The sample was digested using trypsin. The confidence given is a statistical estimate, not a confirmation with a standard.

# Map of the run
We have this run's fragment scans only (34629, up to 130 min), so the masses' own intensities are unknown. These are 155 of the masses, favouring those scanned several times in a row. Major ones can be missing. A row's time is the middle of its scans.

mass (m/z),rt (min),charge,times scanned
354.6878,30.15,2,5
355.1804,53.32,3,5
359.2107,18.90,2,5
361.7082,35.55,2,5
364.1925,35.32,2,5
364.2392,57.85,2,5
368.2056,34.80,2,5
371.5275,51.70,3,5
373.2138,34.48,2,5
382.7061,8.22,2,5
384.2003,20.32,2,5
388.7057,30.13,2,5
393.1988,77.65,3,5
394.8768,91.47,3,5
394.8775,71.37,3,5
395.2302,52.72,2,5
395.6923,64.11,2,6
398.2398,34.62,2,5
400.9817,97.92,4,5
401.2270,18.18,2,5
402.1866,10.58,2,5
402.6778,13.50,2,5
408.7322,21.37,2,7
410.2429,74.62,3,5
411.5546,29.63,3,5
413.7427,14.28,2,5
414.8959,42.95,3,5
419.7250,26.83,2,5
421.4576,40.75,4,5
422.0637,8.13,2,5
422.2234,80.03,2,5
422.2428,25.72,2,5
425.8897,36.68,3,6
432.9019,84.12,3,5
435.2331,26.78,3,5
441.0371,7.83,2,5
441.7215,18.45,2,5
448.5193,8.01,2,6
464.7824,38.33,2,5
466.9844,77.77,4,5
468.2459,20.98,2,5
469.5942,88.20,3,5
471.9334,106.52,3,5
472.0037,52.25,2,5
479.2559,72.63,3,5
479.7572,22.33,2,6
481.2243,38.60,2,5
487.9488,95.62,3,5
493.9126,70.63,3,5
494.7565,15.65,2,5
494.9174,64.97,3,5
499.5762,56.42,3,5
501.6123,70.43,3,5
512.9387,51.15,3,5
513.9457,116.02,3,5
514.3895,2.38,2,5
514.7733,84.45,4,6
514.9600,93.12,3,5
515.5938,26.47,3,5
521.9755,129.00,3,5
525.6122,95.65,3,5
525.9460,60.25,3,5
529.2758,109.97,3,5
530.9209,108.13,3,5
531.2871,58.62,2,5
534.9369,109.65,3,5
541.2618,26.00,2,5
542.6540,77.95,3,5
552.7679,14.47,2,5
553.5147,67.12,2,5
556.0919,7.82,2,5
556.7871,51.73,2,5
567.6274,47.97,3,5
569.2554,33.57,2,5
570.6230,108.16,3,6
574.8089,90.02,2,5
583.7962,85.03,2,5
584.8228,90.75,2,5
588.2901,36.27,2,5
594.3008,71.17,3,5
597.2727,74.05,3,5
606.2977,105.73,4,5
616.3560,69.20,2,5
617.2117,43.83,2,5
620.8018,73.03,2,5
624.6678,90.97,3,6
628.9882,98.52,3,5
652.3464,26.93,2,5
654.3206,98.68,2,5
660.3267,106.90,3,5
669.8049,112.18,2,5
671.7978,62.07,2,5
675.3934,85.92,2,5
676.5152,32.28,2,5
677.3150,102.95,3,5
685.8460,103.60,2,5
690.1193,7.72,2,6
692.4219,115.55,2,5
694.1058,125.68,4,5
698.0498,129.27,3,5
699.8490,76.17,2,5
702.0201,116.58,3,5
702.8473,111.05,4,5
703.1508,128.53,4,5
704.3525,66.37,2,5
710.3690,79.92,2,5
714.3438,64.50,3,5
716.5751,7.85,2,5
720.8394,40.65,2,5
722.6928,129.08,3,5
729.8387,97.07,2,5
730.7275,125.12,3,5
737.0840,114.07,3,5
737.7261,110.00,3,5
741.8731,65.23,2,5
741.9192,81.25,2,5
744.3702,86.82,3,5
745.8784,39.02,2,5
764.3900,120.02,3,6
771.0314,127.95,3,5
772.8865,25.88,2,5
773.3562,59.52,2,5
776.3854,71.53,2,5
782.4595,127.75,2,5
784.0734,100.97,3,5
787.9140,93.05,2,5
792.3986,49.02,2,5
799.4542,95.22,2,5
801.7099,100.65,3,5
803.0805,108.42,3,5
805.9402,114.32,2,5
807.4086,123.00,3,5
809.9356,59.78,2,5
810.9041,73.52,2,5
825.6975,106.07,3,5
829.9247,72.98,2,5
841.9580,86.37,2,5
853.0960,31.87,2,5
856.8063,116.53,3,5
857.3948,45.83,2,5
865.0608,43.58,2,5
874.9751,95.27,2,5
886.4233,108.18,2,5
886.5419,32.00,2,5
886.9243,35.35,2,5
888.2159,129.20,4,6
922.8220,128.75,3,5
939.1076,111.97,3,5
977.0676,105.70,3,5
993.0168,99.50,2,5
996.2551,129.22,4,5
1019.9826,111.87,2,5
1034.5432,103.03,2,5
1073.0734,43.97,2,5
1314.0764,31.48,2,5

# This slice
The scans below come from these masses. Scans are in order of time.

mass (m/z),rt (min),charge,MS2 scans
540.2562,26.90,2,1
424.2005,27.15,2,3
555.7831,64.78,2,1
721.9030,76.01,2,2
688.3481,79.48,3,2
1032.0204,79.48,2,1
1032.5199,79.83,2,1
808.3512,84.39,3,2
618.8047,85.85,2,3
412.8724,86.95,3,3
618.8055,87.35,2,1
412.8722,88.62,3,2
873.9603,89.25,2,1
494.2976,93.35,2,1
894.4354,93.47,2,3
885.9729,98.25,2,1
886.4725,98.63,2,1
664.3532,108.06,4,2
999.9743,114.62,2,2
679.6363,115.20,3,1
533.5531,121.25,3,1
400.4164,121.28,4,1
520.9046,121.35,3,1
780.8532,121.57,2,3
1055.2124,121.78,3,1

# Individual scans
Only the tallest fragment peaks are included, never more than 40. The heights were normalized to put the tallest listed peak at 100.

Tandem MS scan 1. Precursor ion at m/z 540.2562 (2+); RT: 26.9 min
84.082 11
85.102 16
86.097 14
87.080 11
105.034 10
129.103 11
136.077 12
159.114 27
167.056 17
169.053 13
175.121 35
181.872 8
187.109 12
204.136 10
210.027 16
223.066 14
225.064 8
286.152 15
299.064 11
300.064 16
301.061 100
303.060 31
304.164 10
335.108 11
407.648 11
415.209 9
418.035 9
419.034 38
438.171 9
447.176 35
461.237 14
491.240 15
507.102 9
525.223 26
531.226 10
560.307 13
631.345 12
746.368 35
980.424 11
Fragment matches: 204.14 (y2 +GK) | 461.24 (y5 +GAE) | 560.31 (y6 +V) | 631.35 (y7 +A) | 746.37 (y8 +D) | 187.11 (b2 +VS) | 129.10 (y1-H2O) | 159.11 (a2) | 84.08 (immonium K-NH3)
ID: VSM(ox)DAVGAEGK - 99%

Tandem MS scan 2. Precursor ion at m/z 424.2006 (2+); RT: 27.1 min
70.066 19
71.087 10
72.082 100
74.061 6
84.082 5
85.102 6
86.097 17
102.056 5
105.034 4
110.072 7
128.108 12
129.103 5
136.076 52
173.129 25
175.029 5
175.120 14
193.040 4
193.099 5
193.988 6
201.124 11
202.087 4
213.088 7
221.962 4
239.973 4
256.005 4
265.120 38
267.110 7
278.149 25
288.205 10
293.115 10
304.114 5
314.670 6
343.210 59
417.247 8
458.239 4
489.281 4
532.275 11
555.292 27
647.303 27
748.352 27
Fragment matches: 175.12 (y1 +R) | 343.21 (y3 +PA) | 458.24 (y4 +D) | 555.29 (y5 +P) | 278.15 (y5++) | 293.12 (b2 +YE) | 265.12 (a2) | 213.09 (int(PD)) | 70.07 (immonium P) | 102.06 (immonium E) | 136.08 (immonium Y)
ID: YEPDPAR - 95%
Likely interfering peptide: VTDDEIR, charge 2, m/z 424.21; its peaks: 201.12 (b2) | 288.21 (y2) | 417.25 (y3) | 532.28 (y4) | 647.30 (y5) | 748.35 (y6)

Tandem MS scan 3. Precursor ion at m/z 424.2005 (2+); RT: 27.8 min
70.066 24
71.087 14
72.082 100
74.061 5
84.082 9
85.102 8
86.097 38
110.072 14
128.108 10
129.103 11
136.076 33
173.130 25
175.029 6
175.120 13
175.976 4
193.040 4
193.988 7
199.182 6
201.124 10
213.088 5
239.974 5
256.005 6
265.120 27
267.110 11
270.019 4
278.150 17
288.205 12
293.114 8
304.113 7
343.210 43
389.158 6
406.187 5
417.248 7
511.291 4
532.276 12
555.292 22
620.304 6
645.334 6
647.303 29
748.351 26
Same precursor as scan 2. Shared peaks include scan 2's b2, y1, y3, y5 and y5++.
Fragment matches: 175.12 (y1 +R) | 343.21 (y3 +PA) | 555.29 (y5 +PD) | 278.15 (y5++) | 293.11 (b2 +YE) | 265.12 (a2) | 70.07 (immonium P) | 136.08 (immonium Y)
ID: YEPDPAR - 65%
Likely interfering peptide: VTDDEIR, charge 2, m/z 424.21; its peaks: 201.12 (b2) | 288.21 (y2) | 417.25 (y3) | 532.28 (y4) | 647.30 (y5) | 748.35 (y6)

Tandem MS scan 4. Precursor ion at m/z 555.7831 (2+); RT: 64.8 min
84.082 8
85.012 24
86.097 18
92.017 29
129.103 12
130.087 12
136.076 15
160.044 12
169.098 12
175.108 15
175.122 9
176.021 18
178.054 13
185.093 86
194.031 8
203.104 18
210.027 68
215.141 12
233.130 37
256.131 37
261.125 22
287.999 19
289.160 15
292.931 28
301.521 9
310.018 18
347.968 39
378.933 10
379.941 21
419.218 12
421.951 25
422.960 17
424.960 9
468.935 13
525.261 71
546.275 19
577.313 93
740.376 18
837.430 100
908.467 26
Fragment matches: 175.12 (y1 +R) | 577.31 (y5) | 289.16 (y5++) | 740.38 (y6 +Y) | 837.43 (y7 +P) | 419.22 (y7++) | 908.47 (y8 +A) | 203.10 (b2 +TT) | 185.09 (b2-H2O) | 256.13 (b3-H2O) | 175.11 (a2) | 169.10 (int(AP)) | 233.13 (int(PY-CO)) | 261.13 (int(PY)) | 136.08 (immonium Y)
ID: TTAPYPFSAR - 99%

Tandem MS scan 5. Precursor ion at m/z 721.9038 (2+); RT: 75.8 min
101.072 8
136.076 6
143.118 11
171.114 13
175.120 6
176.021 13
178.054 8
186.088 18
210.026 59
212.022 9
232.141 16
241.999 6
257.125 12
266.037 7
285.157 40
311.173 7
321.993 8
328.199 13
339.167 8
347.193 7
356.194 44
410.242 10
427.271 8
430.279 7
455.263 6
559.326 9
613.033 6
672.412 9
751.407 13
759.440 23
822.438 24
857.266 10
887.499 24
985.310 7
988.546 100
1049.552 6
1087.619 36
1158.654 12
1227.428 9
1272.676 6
Fragment matches: 175.12 (y1 +R) | 232.14 (y2 +G) | 430.28 (y4 +VV) | 559.33 (y5 +E) | 672.41 (y6 +I) | 759.44 (y7 +S) | 887.50 (y8 +Q) | 988.55 (y9 +T) | 1087.62 (y10 +V) | 1158.65 (y11 +A) | 171.11 (b2 +VA) | 285.16 (b3 +N) | 356.19 (b4 +A) | 455.26 (b5 +V) | 339.17 (b4-NH3) | 143.12 (a2) | 328.20 (a4) | 427.27 (a5) | 186.09 (int(AN)) | 257.13 (int(ANA)) | 101.07 (immonium Q)
ID: VANAVTQSIEVVGR - 99%

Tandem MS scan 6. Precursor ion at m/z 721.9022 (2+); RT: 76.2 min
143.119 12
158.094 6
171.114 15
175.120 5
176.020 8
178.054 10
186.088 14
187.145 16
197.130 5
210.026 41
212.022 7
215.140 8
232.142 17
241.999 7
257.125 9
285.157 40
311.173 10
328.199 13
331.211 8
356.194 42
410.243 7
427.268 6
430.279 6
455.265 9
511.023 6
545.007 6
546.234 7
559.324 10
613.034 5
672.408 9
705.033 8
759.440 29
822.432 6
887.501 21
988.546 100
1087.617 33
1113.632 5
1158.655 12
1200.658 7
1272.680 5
The same precursor as scan 5 and at about the same time. Recurring here: that scan's y4, y5, y6, y7, y8, y9, y10 and y11.
Fragment matches: 175.12 (y1 +R) | 232.14 (y2 +G) | 331.21 (y3 +V) | 430.28 (y4 +V) | 559.32 (y5 +E) | 672.41 (y6 +I) | 759.44 (y7 +S) | 887.50 (y8 +Q) | 988.55 (y9 +T) | 1087.62 (y10 +V) | 1158.66 (y11 +A) | 171.11 (b2 +VA) | 285.16 (b3 +N) | 356.19 (b4 +A) | 455.27 (b5 +V) | 158.09 (y1-NH3) | 143.12 (a2) | 328.20 (a4) | 427.27 (a5) | 186.09 (int(AN)) | 257.13 (int(ANA))
ID: VANAVTQSIEVVGR - 99%

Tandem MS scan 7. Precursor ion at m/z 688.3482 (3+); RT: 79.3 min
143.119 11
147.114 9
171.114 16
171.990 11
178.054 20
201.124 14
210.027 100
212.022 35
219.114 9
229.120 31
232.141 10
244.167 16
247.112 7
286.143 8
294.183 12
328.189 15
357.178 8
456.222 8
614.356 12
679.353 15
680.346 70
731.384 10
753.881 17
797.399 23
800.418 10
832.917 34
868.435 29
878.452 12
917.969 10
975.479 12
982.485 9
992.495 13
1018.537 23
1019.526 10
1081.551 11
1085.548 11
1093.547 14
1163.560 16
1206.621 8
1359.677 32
Fragment matches: 147.11 (y1 +K) | 244.17 (y2 +P) | 1163.56 (y12) | 1359.68 (y14 +PV) | 680.35 (y14++) | 753.88 (y15++ +F) | 797.40 (y16++ +S) | 832.92 (y17++ +A) | 868.44 (y18++ +A) | 917.97 (y19++ +V) | 975.48 (y20++ +D) | 229.12 (b2 +ID) | 328.19 (b3 +V) | 201.12 (a2) | 143.12 (int(VA-CO)) | 171.11 (int(VA)) | 286.14 (int(DVA)) | 357.18 (int(DVAA))
ID: IDVAASFPVGSDKGDTTASPK - 99%

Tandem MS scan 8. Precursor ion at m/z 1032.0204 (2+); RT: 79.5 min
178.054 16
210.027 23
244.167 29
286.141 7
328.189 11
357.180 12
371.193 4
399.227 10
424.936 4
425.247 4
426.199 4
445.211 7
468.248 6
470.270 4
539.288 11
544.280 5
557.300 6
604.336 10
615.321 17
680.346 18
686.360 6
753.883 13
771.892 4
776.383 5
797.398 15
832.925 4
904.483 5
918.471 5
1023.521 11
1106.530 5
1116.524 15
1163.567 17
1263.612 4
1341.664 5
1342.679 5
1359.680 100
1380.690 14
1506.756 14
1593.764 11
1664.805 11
The same neutral mass as scan 7, at another charge and at about the same time. Shared peaks include that scan's b3, y2, y12, y14, y14++, y15++, y16++ and y17++.
Fragment matches: 244.17 (y2 +PK) | 604.34 (y6) | 776.38 (y8 +GD) | 904.48 (y9 +K) | 1106.53 (y11 +SD) | 1163.57 (y12 +G) | 1359.68 (y14 +PV) | 680.35 (y14++) | 1506.76 (y15 +F) | 753.88 (y15++) | 1593.76 (y16 +S) | 797.40 (y16++) | 1664.81 (y17 +A) | 832.93 (y17++) | 328.19 (b3 +IDV) | 399.23 (b4 +A) | 470.27 (b5 +A) | 557.30 (b6 +S) | 1341.66 (y14-H2O) | 1342.68 (y14-NH3) | 539.29 (b6-H2O) | 686.36 (b7-H2O) | 771.89 (b16-H2O++) | 1023.52 (parent-NH3++) | 286.14 (int(DVA)) | 357.18 (int(DVAA))
ID: IDVAASFPVGSDKGDTTASPK - 99%

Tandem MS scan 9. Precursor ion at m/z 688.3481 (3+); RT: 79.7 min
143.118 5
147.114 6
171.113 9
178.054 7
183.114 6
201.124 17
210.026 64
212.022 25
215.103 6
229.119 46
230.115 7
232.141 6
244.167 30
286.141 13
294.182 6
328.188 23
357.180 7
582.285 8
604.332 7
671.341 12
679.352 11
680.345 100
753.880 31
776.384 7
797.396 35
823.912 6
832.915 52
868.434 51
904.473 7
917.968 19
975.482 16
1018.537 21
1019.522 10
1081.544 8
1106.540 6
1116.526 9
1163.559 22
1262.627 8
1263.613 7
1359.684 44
Same precursor as scan 7 and at about the same time. Recurring here: scan 7's y14, y14++, y15++, y16++, y17++, y18++, y19++ and y20++.
Fragment matches: 147.11 (y1 +K) | 244.17 (y2 +P) | 604.33 (y6) | 776.38 (y8 +GD) | 904.47 (y9 +K) | 1106.54 (y11 +SD) | 1163.56 (y12 +G) | 582.29 (y12++) | 1262.63 (y13 +V) | 1359.68 (y14 +P) | 680.35 (y14++) | 753.88 (y15++ +F) | 797.40 (y16++ +S) | 832.92 (y17++ +A) | 868.43 (y18++ +A) | 917.97 (y19++ +V) | 975.48 (y20++ +D) | 229.12 (b2 +ID) | 328.19 (b3 +V) | 671.34 (y14-H2O++) | 823.91 (y17-H2O++) | 201.12 (a2) | 143.12 (int(VA-CO)) | 171.11 (int(VA)) | 215.10 (int(DV)) | 230.12 (int(AAS)) | 286.14 (int(DVA)) | 357.18 (int(DVAA))
ID: IDVAASFPVGSDKGDTTASPK - 99%

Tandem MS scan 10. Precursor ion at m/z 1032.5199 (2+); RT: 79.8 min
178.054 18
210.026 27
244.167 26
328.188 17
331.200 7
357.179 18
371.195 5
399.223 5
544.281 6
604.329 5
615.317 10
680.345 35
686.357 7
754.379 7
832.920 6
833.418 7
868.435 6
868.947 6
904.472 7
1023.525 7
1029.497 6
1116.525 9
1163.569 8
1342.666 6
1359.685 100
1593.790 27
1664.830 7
Fragment matches: 244.17 (y2 +PK) | 331.20 (y3 +S) | 604.33 (y6 +TTA) | 904.47 (y9 +KGD) | 1163.57 (y12 +GSD) | 1359.69 (y14 +PV) | 680.35 (y14++) | 1593.79 (y16 +SF) | 1664.83 (y17 +A) | 832.92 (y17++) | 868.44 (y18++ +A) | 328.19 (b3 +IDV) | 399.22 (b4 +A) | 1342.67 (y14-NH3) | 686.36 (b7-H2O) | 1023.53 (parent-NH3++) | 357.18 (int(DVAA)) | 833.42 (y17++ isotope)
ID: IDVAASFPVGSDKGDTTASPK as its M+1 isotope - 90%

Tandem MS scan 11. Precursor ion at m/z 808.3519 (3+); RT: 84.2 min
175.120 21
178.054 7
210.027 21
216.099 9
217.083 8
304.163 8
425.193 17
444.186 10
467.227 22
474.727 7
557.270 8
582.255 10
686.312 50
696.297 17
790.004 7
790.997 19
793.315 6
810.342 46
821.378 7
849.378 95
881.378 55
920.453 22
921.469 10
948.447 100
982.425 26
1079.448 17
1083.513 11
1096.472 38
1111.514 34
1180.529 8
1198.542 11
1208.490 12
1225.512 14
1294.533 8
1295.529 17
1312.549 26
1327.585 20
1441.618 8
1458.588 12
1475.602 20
Fragment matches: 175.12 (y1 +R) | 304.16 (y2 +E) | 467.23 (y3 +Y) | 582.26 (y4 +D) | 696.30 (y5 +N) | 810.34 (y6 +N) | 881.38 (y7 +A) | 982.43 (y8 +T) | 1096.47 (y9 +N) | 1225.51 (y10 +E) | 1312.55 (y11 +S) | 1475.60 (y12 +Y) | 444.19 (b4) | 557.27 (b5 +I) | 686.31 (b6 +E) | 849.38 (b7 +Y) | 425.19 (b7++) | 948.45 (b8 +V) | 474.73 (b8++) | 1111.51 (b9 +Y) | 1198.54 (b10 +S) | 1327.59 (b11 +E) | 1441.62 (b12 +N) | 793.32 (y6-NH3) | 1079.45 (y9-NH3) | 1208.49 (y10-NH3) | 1294.53 (y11-H2O) | 1295.53 (y11-NH3) | 1458.59 (y12-NH3) | 1180.53 (b10-H2O) | 821.38 (a7) | 920.45 (a8) | 1083.51 (a9) | 216.10 (int(NT)) | 217.08 (int(SE))
ID: DRGDIEYVYSENTANNDYER - 98%

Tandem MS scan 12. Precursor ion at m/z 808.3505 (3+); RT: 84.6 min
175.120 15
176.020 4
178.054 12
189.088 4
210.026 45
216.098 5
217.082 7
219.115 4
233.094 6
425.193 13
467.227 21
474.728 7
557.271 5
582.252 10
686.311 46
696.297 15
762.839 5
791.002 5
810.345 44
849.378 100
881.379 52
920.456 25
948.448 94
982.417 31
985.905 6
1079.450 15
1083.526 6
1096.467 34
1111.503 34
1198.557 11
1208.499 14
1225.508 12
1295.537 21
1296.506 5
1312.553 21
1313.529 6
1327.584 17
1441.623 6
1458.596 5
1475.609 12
Same precursor as scan 11 and at about the same time. The peaks in common include scan 11's y5, y6, y7, y8, y9, y10, y11 and y12.
Fragment matches: 175.12 (y1 +R) | 467.23 (y3 +YE) | 582.25 (y4 +D) | 696.30 (y5 +N) | 810.35 (y6 +N) | 881.38 (y7 +A) | 982.42 (y8 +T) | 1096.47 (y9 +N) | 1225.51 (y10 +E) | 1312.55 (y11 +S) | 1475.61 (y12 +Y) | 557.27 (b5) | 686.31 (b6 +E) | 849.38 (b7 +Y) | 425.19 (b7++) | 948.45 (b8 +V) | 474.73 (b8++) | 1111.50 (b9 +Y) | 1198.56 (b10 +S) | 1327.58 (b11 +E) | 1441.62 (b12 +N) | 1079.45 (y9-NH3) | 1208.50 (y10-NH3) | 1295.54 (y11-NH3) | 1458.60 (y12-NH3) | 762.84 (b13-H2O++) | 920.46 (a8) | 189.09 (int(SE-CO)) | 216.10 (int(NT)) | 217.08 (int(SE))
ID: DRGDIEYVYSENTANNDYER - 99%

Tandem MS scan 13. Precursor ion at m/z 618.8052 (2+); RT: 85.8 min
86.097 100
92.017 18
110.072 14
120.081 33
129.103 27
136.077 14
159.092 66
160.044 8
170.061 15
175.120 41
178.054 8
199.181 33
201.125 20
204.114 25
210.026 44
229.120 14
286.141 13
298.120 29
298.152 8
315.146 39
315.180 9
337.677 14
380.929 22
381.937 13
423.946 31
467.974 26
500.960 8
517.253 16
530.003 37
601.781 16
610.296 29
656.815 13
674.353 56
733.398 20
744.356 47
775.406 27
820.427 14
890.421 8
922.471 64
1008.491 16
Fragment matches: 175.12 (y1 +R) | 674.35 (y5) | 337.68 (y5++) | 775.41 (y6 +T) | 922.47 (y7 +F) | 315.15 (b2 +WQ) | 517.25 (y8-NH3++) | 298.12 (b2-NH3) | 610.30 (parent-NH3++) | 110.07 (immonium H) | 120.08 (immonium F) | 159.09 (immonium W)
ID: WQFTPHQHR - 99%

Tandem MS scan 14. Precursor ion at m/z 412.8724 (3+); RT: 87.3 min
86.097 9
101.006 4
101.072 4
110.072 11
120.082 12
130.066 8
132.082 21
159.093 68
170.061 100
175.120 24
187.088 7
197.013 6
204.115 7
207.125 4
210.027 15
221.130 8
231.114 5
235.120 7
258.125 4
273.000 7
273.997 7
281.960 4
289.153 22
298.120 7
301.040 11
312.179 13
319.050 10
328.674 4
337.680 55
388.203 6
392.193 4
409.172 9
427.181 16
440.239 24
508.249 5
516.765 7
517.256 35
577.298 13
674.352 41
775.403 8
The same neutral mass as scan 13, in a different charge state. Shared peaks include that scan's y1, y5, y5++ and y6.
Fragment matches: 175.12 (y1 +R) | 312.18 (y2 +H) | 440.24 (y3 +Q) | 577.30 (y4 +H) | 289.15 (y4++) | 674.35 (y5 +P) | 337.68 (y5++) | 775.40 (y6 +T) | 388.20 (y6++) | 516.77 (y8-H2O++) | 517.26 (y8-NH3++) | 298.12 (b2-NH3) | 207.13 (int(PH-CO)) | 235.12 (int(PH)) | 101.07 (immonium Q) | 110.07 (immonium H) | 120.08 (immonium F) | 159.09 (immonium W)
ID: WQFTPHQHR - 99%

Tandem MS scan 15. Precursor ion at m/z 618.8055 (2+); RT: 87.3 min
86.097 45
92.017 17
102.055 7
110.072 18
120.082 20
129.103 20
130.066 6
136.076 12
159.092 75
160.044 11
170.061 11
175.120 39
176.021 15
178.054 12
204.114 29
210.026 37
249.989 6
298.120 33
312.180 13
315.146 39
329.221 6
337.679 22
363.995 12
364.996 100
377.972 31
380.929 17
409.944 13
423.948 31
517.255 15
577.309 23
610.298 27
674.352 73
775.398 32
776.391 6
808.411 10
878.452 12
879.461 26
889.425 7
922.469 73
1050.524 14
The same precursor as scan 13. Recurring here: scan 13's b2, y1, y5, y5++, y6 and y7.
Fragment matches: 175.12 (y1 +R) | 312.18 (y2 +H) | 674.35 (y5 +PHQ) | 337.68 (y5++) | 775.40 (y6 +T) | 922.47 (y7 +F) | 1050.52 (y8 +Q) | 315.15 (b2 +WQ) | 517.26 (y8-NH3++) | 298.12 (b2-NH3) | 610.30 (parent-NH3++) | 110.07 (immonium H) | 120.08 (immonium F) | 159.09 (immonium W)
ID: WQFTPHQHR - 99%

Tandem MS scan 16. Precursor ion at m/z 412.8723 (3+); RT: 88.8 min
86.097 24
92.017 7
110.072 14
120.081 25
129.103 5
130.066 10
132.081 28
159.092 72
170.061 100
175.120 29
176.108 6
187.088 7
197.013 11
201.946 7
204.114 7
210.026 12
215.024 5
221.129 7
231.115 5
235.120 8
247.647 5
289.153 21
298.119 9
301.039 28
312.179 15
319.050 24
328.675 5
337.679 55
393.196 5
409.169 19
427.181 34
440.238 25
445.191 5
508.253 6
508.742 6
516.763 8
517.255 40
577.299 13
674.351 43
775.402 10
The same precursor as scan 14. The peaks in common include scan 14's y1, y2, y3, y4, y4++, y5, y5++ and y6.
Fragment matches: 175.12 (y1 +R) | 312.18 (y2 +H) | 440.24 (y3 +Q) | 577.30 (y4 +H) | 289.15 (y4++) | 674.35 (y5 +P) | 337.68 (y5++) | 775.40 (y6 +T) | 516.76 (y8-H2O++) | 517.26 (y8-NH3++) | 298.12 (b2-NH3) | 445.19 (b3-NH3) | 235.12 (int(PH)) | 110.07 (immonium H) | 120.08 (immonium F) | 159.09 (immonium W)
ID: WQFTPHQHR - 99%

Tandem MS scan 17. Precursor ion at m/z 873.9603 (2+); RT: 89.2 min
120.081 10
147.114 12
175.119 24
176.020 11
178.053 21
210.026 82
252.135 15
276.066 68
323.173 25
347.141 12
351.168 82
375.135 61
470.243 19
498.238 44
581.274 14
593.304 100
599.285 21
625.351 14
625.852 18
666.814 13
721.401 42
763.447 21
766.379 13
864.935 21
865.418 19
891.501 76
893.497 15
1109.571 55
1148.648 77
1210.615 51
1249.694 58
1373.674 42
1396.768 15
Fragment matches: 175.12 (y1 +R) | 593.30 (y5) | 721.40 (y6 +K) | 891.50 (y8 +GI) | 1148.65 (y11 +GTV) | 1249.69 (y12 +T) | 625.35 (y12++) | 1396.77 (y13 +F) | 351.17 (b4) | 498.24 (b5 +F) | 599.29 (b6 +T) | 581.27 (b6-H2O) | 252.14 (a3) | 323.17 (a4) | 470.24 (a5) | 120.08 (immonium F) | 625.85 (y12++ isotope)
ID: (pyro)-QPAAFTGTVGIKPTYGR - 90%

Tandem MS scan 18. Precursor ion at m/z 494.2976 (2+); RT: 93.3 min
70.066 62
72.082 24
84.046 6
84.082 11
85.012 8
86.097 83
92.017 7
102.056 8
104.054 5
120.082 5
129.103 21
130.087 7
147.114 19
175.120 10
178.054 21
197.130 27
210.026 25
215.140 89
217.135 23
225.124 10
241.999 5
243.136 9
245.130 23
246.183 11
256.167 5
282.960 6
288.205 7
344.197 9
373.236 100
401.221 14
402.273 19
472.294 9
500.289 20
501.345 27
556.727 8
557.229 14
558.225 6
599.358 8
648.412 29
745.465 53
Fragment matches: 147.11 (y1 +K) | 246.18 (y2 +V) | 402.27 (y4 +GV) | 501.35 (y5 +V) | 648.41 (y6 +F) | 745.47 (y7 +P) | 373.24 (y7++) | 243.14 (b2 +EL) | 129.10 (y1-H2O) | 130.09 (y1-NH3) | 225.12 (b2-H2O) | 102.06 (a1) | 215.14 (a2) | 217.14 (int(PF-CO)) | 245.13 (int(PF)) | 256.17 (int(VGV)) | 344.20 (int(PFV)) | 401.22 (int(PFVG)) | 500.29 (int(PFVGV)) | 599.36 (int(PFVGVV)) | 70.07 (immonium P) | 72.08 (immonium V) | 84.05 (immonium E-H2O) | 84.08 (immonium K-NH3) | 86.10 (immonium L/I) | 120.08 (immonium F)
ID: ELPFVGVVK - 98%

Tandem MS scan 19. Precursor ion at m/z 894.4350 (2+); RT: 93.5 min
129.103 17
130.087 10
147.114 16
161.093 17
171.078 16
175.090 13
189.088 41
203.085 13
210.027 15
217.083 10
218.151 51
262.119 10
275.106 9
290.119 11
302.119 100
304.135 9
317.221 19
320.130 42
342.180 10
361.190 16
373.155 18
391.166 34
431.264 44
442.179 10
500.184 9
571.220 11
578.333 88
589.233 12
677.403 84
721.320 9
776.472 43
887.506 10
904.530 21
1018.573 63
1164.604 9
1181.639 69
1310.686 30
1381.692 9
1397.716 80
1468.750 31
Fragment matches: 147.11 (y1 +K) | 218.15 (y2 +A) | 317.22 (y3 +V) | 431.26 (y4 +N) | 578.33 (y5 +F) | 677.40 (y6 +V) | 776.47 (y7 +V) | 904.53 (y8 +Q) | 1018.57 (y9 +N) | 1181.64 (y10 +Y) | 1310.69 (y11 +E) | 1397.72 (y12 +S) | 1468.75 (y13 +A) | 189.09 (b2 +ST) | 320.13 (b3 +M) | 391.17 (b4 +A) | 129.10 (y1-H2O) | 130.09 (y1-NH3) | 887.51 (y8-NH3) | 1164.60 (y10-NH3) | 171.08 (b2-H2O) | 302.12 (b3-H2O) | 373.16 (b4-H2O) | 589.23 (b6-H2O) | 161.09 (a2) | 175.09 (int(MA-CO)) | 203.09 (int(MA)) | 217.08 (int(SE)) | 262.12 (int(FN)) | 290.12 (int(MAS)) | 304.14 (int(TMA)) | 342.18 (int(NQV)) | 361.19 (int(VFN))
ID: STMASEYNQVVFNVAK - 99%

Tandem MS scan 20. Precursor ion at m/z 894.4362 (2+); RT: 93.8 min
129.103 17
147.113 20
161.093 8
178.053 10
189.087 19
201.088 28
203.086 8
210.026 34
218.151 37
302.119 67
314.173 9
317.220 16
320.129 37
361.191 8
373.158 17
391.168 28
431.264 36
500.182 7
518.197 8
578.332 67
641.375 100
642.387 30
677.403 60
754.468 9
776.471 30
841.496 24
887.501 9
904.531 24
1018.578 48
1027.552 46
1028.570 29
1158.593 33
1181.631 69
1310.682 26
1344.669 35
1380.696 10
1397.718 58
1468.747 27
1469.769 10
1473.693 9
The same precursor as scan 19 and at about the same time. Shared peaks include that scan's y6, y7, y8, y9, y10, y11, y12 and y13.
Fragment matches: 147.11 (y1 +K) | 218.15 (y2 +A) | 317.22 (y3 +V) | 431.26 (y4 +N) | 578.33 (y5 +F) | 677.40 (y6 +V) | 776.47 (y7 +V) | 904.53 (y8 +Q) | 1018.58 (y9 +N) | 1181.63 (y10 +Y) | 1310.68 (y11 +E) | 1397.72 (y12 +S) | 1468.75 (y13 +A) | 189.09 (b2 +ST) | 320.13 (b3 +M) | 391.17 (b4 +A) | 129.10 (y1-H2O) | 887.50 (y8-NH3) | 1380.70 (y12-NH3) | 302.12 (b3-H2O) | 373.16 (b4-H2O) | 161.09 (a2) | 203.09 (int(MA)) | 361.19 (int(VFN))
ID: STMASEYNQVVFNVAK - 99%
Likely interfering peptide: AEIEGEMGESLPGLQAR, charge 2, m/z 893.94; its peaks: 201.09 (b2) | 314.17 (b3) | 641.38 (y6) | 841.50 (y8) | 1158.59 (y11) | 1344.67 (y13)

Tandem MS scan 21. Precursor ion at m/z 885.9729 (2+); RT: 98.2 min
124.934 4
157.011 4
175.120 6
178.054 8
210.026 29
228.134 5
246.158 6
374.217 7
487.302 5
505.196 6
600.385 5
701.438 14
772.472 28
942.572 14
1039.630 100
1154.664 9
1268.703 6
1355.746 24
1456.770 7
Fragment matches: 175.12 (y1 +R) | 246.16 (y2 +A) | 374.22 (y3 +Q) | 487.30 (y4 +L) | 600.39 (y5 +L) | 701.44 (y6 +T) | 772.47 (y7 +A) | 942.57 (y9 +GL) | 1039.63 (y10 +P) | 1154.66 (y11 +D) | 1268.70 (y12 +N) | 1355.75 (y13 +S) | 1456.77 (y14 +T) | 228.13 (b3 +AGV)
ID: AGVSTSNDPGLATLLQAR - 99%

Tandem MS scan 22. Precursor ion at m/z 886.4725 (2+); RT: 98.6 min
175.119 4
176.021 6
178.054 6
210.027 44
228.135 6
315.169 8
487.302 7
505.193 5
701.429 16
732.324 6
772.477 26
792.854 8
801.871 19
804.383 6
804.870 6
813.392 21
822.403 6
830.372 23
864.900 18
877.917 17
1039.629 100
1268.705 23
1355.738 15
Fragment matches: 175.12 (y1 +R) | 487.30 (y4 +LQA) | 701.43 (y6 +TL) | 772.48 (y7 +A) | 1039.63 (y10 +PGL) | 1268.71 (y12 +ND) | 1355.74 (y13 +S) | 228.14 (b3 +AGV) | 315.17 (b4 +S) | 732.32 (b8)
ID: AGVSTSNDPGLATLLQAR as its M+1 isotope - 99%

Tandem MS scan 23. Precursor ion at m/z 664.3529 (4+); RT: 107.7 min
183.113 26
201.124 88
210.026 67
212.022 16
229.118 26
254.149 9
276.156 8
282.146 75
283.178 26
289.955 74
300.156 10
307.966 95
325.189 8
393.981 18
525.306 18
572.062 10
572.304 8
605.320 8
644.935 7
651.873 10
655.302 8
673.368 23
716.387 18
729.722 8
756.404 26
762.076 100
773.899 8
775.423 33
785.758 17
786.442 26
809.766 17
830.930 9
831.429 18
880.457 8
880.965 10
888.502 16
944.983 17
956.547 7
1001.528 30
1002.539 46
Fragment matches: 276.16 (y2 +EK) | 605.32 (y5 +ESL) | 775.42 (y7 +GL) | 888.50 (y8 +L) | 1002.54 (y9 +N) | 651.87 (y12++ +TAK) | 716.39 (y13++ +E) | 773.90 (y14++ +D) | 830.93 (y15++ +N) | 880.46 (y16++ +V) | 944.98 (y17++ +E) | 1001.53 (y18++ +L) | 729.72 (y20+++ +GK) | 762.08 (y21+++ +P) | 785.76 (y22+++ +A) | 229.12 (b2 +EV) | 300.16 (b3 +A) | 282.15 (b3-H2O) | 201.12 (a2) | 283.18 (int(PGK)) | 525.31 (int(PGKLE)) | 831.43 (y15++ isotope) | 880.97 (y16++ isotope)
ID: EVAAPGKLEVNDETAKNLGLESLEK - 99%

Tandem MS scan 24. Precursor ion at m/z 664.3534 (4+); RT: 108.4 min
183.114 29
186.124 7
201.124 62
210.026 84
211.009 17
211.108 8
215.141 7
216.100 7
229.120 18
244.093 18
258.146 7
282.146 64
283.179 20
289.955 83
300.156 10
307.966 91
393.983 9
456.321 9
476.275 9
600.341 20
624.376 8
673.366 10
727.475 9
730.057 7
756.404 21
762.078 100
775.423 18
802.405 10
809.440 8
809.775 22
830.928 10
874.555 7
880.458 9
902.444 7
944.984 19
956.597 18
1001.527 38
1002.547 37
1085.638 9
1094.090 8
The same precursor as scan 23. Recurring here: that scan's b3, y7, y9, y15++, y16++, y17++, y18++ and y21+++.
Fragment matches: 476.28 (y4) | 775.42 (y7 +GLE) | 1002.55 (y9 +NL) | 830.93 (y15++) | 880.46 (y16++ +V) | 944.98 (y17++ +E) | 1001.53 (y18++ +L) | 1094.09 (y20++ +GK) | 762.08 (y21+++ +P) | 809.44 (y23+++ +AA) | 229.12 (b2 +EV) | 300.16 (b3 +A) | 258.15 (y2-H2O) | 211.11 (b2-H2O) | 282.15 (b3-H2O) | 201.12 (a2) | 186.12 (int(GK)) | 283.18 (int(PGK)) | 624.38 (int(PGKLEV))
ID: EVAAPGKLEVNDETAKNLGLESLEK - 90%

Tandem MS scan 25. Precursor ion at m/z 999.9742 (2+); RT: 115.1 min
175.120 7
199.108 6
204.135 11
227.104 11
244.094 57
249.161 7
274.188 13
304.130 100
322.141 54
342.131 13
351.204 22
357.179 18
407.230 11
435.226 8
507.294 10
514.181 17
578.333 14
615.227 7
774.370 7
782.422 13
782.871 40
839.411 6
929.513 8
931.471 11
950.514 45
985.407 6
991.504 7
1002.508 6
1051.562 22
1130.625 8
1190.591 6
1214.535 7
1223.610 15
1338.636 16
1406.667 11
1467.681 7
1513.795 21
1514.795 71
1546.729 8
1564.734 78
Fragment matches: 204.14 (y2 +GK) | 351.20 (y3 +F) | 507.29 (y5 +GV) | 578.33 (y6 +A) | 782.42 (y8 +GF) | 950.51 (y10 +PA) | 1051.56 (y11 +T) | 1223.61 (y13 +GD) | 1338.64 (y14 +D) | 1467.68 (y15 +E) | 1564.73 (y16 +P) | 782.87 (y16++) | 839.41 (y17++ +L) | 322.14 (b3 +ASY) | 435.23 (b4 +L) | 1546.73 (y16-H2O) | 304.13 (b3-H2O) | 407.23 (a4) | 199.11 (int(TP)) | 227.10 (int(PE)) | 342.13 (int(PED)) | 514.18 (int(PEDGD)) | 615.23 (int(PEDGDT))
ID: ASYLPEDGDTPAGFAGVFGK - 99%

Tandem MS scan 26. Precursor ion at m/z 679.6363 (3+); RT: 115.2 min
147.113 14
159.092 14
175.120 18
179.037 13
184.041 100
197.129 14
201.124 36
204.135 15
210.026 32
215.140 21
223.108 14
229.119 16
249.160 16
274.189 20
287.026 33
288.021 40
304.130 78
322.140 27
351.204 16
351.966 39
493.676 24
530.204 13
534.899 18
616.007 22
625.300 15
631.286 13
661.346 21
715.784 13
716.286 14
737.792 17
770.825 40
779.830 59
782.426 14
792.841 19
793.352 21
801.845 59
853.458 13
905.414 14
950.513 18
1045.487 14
Fragment matches: 147.11 (y1 +K) | 204.14 (y2 +G) | 351.20 (y3 +F) | 782.43 (y8) | 853.46 (y9 +A) | 950.51 (y10 +P) | 631.29 (y13++ +GD(ca)T) | 801.85 (y16++ +PED) | 322.14 (b3 +ASY) | 792.84 (y16-H2O++) | 304.13 (b3-H2O)
ID: ASYLPEDGDTPAGFAGVFGK with a calcium ion in place of two protons (+37.947 Da); the site is not settled - 40%

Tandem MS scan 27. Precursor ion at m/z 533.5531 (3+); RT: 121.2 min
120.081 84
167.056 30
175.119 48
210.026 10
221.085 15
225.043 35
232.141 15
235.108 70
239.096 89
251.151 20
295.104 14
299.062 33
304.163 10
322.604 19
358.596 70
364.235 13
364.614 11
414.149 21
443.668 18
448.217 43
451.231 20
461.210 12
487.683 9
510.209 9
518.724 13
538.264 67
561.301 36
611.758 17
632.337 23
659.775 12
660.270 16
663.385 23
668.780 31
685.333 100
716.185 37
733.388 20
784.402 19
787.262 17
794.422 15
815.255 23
Fragment matches: 175.12 (y1 +R) | 304.16 (y2 +E) | 451.23 (y3 +F) | 538.26 (y4 +S) | 685.33 (y5 +F) | 784.40 (y6 +V) | 611.76 (y10++) | 668.78 (y11++ +N) | 716.19 (b6) | 815.26 (b7 +V) | 659.78 (y11-H2O++) | 660.27 (y11-NH3++) | 235.11 (a2) | 787.26 (a7) | 120.08 (immonium F)
ID: DFNADDVVFSFER plus a calcium ion in place of two protons (+37.947 Da), site not determined - 90%

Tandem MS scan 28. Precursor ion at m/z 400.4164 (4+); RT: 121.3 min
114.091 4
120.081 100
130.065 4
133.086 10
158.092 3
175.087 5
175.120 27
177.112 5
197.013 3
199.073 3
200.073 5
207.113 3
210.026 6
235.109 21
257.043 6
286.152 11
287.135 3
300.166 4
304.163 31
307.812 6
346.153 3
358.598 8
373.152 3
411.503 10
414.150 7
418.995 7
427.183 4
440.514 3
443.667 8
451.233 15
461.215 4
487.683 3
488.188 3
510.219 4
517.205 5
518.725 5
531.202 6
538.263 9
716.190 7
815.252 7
The same neutral mass as scan 27, at another charge and at about the same time. Shared peaks include that scan's b6, b7, y1, y2, y3 and y4.
Fragment matches: 175.12 (y1 +R) | 304.16 (y2 +E) | 451.23 (y3 +F) | 538.26 (y4 +S) | 716.19 (b6) | 815.25 (b7 +V) | 158.09 (y1-NH3) | 286.15 (y2-H2O) | 287.14 (y2-NH3) | 235.11 (a2) | 120.08 (immonium F)
ID: DFNADDVVFSFER + a calcium ion in place of two protons (+37.947 Da) (site open) - 90%

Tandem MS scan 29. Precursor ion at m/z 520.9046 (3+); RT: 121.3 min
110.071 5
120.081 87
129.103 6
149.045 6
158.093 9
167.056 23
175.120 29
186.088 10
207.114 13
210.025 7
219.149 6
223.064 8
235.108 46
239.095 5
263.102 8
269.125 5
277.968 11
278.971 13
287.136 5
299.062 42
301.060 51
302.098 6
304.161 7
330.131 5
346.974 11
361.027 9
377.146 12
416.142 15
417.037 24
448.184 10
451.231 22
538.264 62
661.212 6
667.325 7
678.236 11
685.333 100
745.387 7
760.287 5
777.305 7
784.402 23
Against scan 28, the neutral mass is about 37.94 Da lighter. Shared peaks include that scan's y1, y2, y3 and y4. Moved by the same mass: that scan's b6 to 678.24, b7 to 777.31.
Fragment matches: 175.12 (y1 +R) | 304.16 (y2 +E) | 451.23 (y3 +F) | 538.26 (y4 +S) | 685.33 (y5 +F) | 784.40 (y6 +V) | 263.10 (b2 +DF) | 377.15 (b3 +N) | 448.18 (b4 +A) | 678.24 (b6 +DD) | 777.31 (b7 +V) | 158.09 (y1-NH3) | 287.14 (y2-NH3) | 667.33 (y5-H2O) | 661.21 (b6-NH3) | 760.29 (b7-NH3) | 235.11 (a2) | 186.09 (int(NA)) | 302.10 (int(ADD)) | 330.13 (int(DDV)) | 416.14 (int(NADD)) | 120.08 (immonium F)
ID: DFNADDVVFSFER - 99%

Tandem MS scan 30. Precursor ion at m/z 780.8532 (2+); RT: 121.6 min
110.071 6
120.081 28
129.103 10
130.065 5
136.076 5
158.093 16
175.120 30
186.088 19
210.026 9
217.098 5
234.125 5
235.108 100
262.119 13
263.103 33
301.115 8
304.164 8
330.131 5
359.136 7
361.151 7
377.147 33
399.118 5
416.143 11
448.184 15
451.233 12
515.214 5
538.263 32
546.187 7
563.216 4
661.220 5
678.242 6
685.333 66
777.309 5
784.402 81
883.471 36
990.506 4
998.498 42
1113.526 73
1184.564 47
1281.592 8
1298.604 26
The same neutral mass as scan 29, at another charge and at about the same time. The peaks in common include scan 29's b6, b7, y1, y2, y3, y4, y5 and y6.
Fragment matches: 175.12 (y1 +R) | 304.16 (y2 +E) | 451.23 (y3 +F) | 538.26 (y4 +S) | 685.33 (y5 +F) | 784.40 (y6 +V) | 883.47 (y7 +V) | 998.50 (y8 +D) | 1113.53 (y9 +D) | 1184.56 (y10 +A) | 1298.60 (y11 +N) | 263.10 (b2 +DF) | 377.15 (b3 +N) | 448.18 (b4 +A) | 563.22 (b5 +D) | 678.24 (b6 +D) | 777.31 (b7 +V) | 158.09 (y1-NH3) | 359.14 (b3-H2O) | 546.19 (b5-NH3) | 235.11 (a2) | 186.09 (int(NA)) | 234.13 (int(FN-CO)) | 262.12 (int(FN)) | 301.12 (int(NAD)) | 330.13 (int(DDV)) | 416.14 (int(NADD)) | 120.08 (immonium F)
ID: DFNADDVVFSFER - 99%

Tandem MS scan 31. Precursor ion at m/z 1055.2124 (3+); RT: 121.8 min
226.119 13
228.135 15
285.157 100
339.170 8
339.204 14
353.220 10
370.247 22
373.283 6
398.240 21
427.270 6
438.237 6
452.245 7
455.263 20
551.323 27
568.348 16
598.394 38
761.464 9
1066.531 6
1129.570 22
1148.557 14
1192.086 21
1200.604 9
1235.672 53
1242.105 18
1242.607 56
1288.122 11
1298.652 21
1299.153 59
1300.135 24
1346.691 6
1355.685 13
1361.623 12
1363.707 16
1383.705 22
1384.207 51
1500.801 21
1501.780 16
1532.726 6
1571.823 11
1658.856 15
Fragment matches: 373.28 (y3 +LIK) | 598.39 (y5 +PQ) | 761.46 (y6 +Y) | 1235.67 (y10) | 1500.80 (y12 +HQ) | 1571.82 (y13 +A) | 1658.86 (y14 +S) | 1066.53 (y18++) | 1242.11 (y21++ +TSY) | 1298.65 (y22++ +I) | 1383.71 (y24++ +GI) | 285.16 (b3 +VAN) | 398.24 (b4 +I) | 455.26 (b5 +G) | 568.35 (b6 +I) | 1346.69 (y11-NH3) | 438.24 (b5-NH3) | 551.32 (b6-NH3) | 370.25 (a4) | 427.27 (a5) | 226.12 (int(QP)) | 228.14 (int(NI)) | 339.20 (int(PQL)) | 1299.15 (y22++ isotope) | 1384.21 (y24++ isotope)
ID: VANIGIITSYNDMLSAHQPFETYPQLIK - 50% / VANLGIITSYNDMLSAHQPFETYPQLIK - 50%

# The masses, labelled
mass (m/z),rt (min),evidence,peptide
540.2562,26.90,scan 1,VSM(ox)DAVGAEGK
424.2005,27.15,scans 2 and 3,YEPDPAR
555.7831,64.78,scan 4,TTAPYPFSAR
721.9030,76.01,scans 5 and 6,VANAVTQSIEVVGR
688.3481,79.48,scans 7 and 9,IDVAASFPVGSDKGDTTASPK
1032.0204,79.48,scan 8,IDVAASFPVGSDKGDTTASPK
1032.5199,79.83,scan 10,IDVAASFPVGSDKGDTTASPK as its M+1 isotope
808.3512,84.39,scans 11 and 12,DRGDIEYVYSENTANNDYER
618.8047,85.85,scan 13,WQFTPHQHR
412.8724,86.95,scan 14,WQFTPHQHR
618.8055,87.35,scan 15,WQFTPHQHR
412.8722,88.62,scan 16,WQFTPHQHR
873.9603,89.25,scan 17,(pyro)-QPAAFTGTVGIKPTYGR
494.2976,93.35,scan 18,ELPFVGVVK
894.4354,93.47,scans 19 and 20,STMASEYNQVVFNVAK
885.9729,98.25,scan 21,AGVSTSNDPGLATLLQAR
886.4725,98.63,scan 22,AGVSTSNDPGLATLLQAR as its M+1 isotope
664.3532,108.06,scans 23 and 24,EVAAPGKLEVNDETAKNLGLESLEK
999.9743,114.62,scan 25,ASYLPEDGDTPAGFAGVFGK
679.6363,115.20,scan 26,"ASYLPEDGDTPAGFAGVFGK, carrying a calcium ion in place of two protons (+37.947 Da) at an undetermined site (only a guess)"
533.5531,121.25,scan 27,DFNADDVVFSFER with a calcium ion in place of two protons (+37.947 Da) (unlocalised)
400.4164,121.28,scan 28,"DFNADDVVFSFER and a calcium ion in place of two protons (+37.947 Da), position not fixed by the fragments"
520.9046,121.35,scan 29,DFNADDVVFSFER
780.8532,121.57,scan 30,DFNADDVVFSFER
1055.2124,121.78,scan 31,VANIGIITSYNDMLSAHQPFETYPQLIK (I or L uncertain)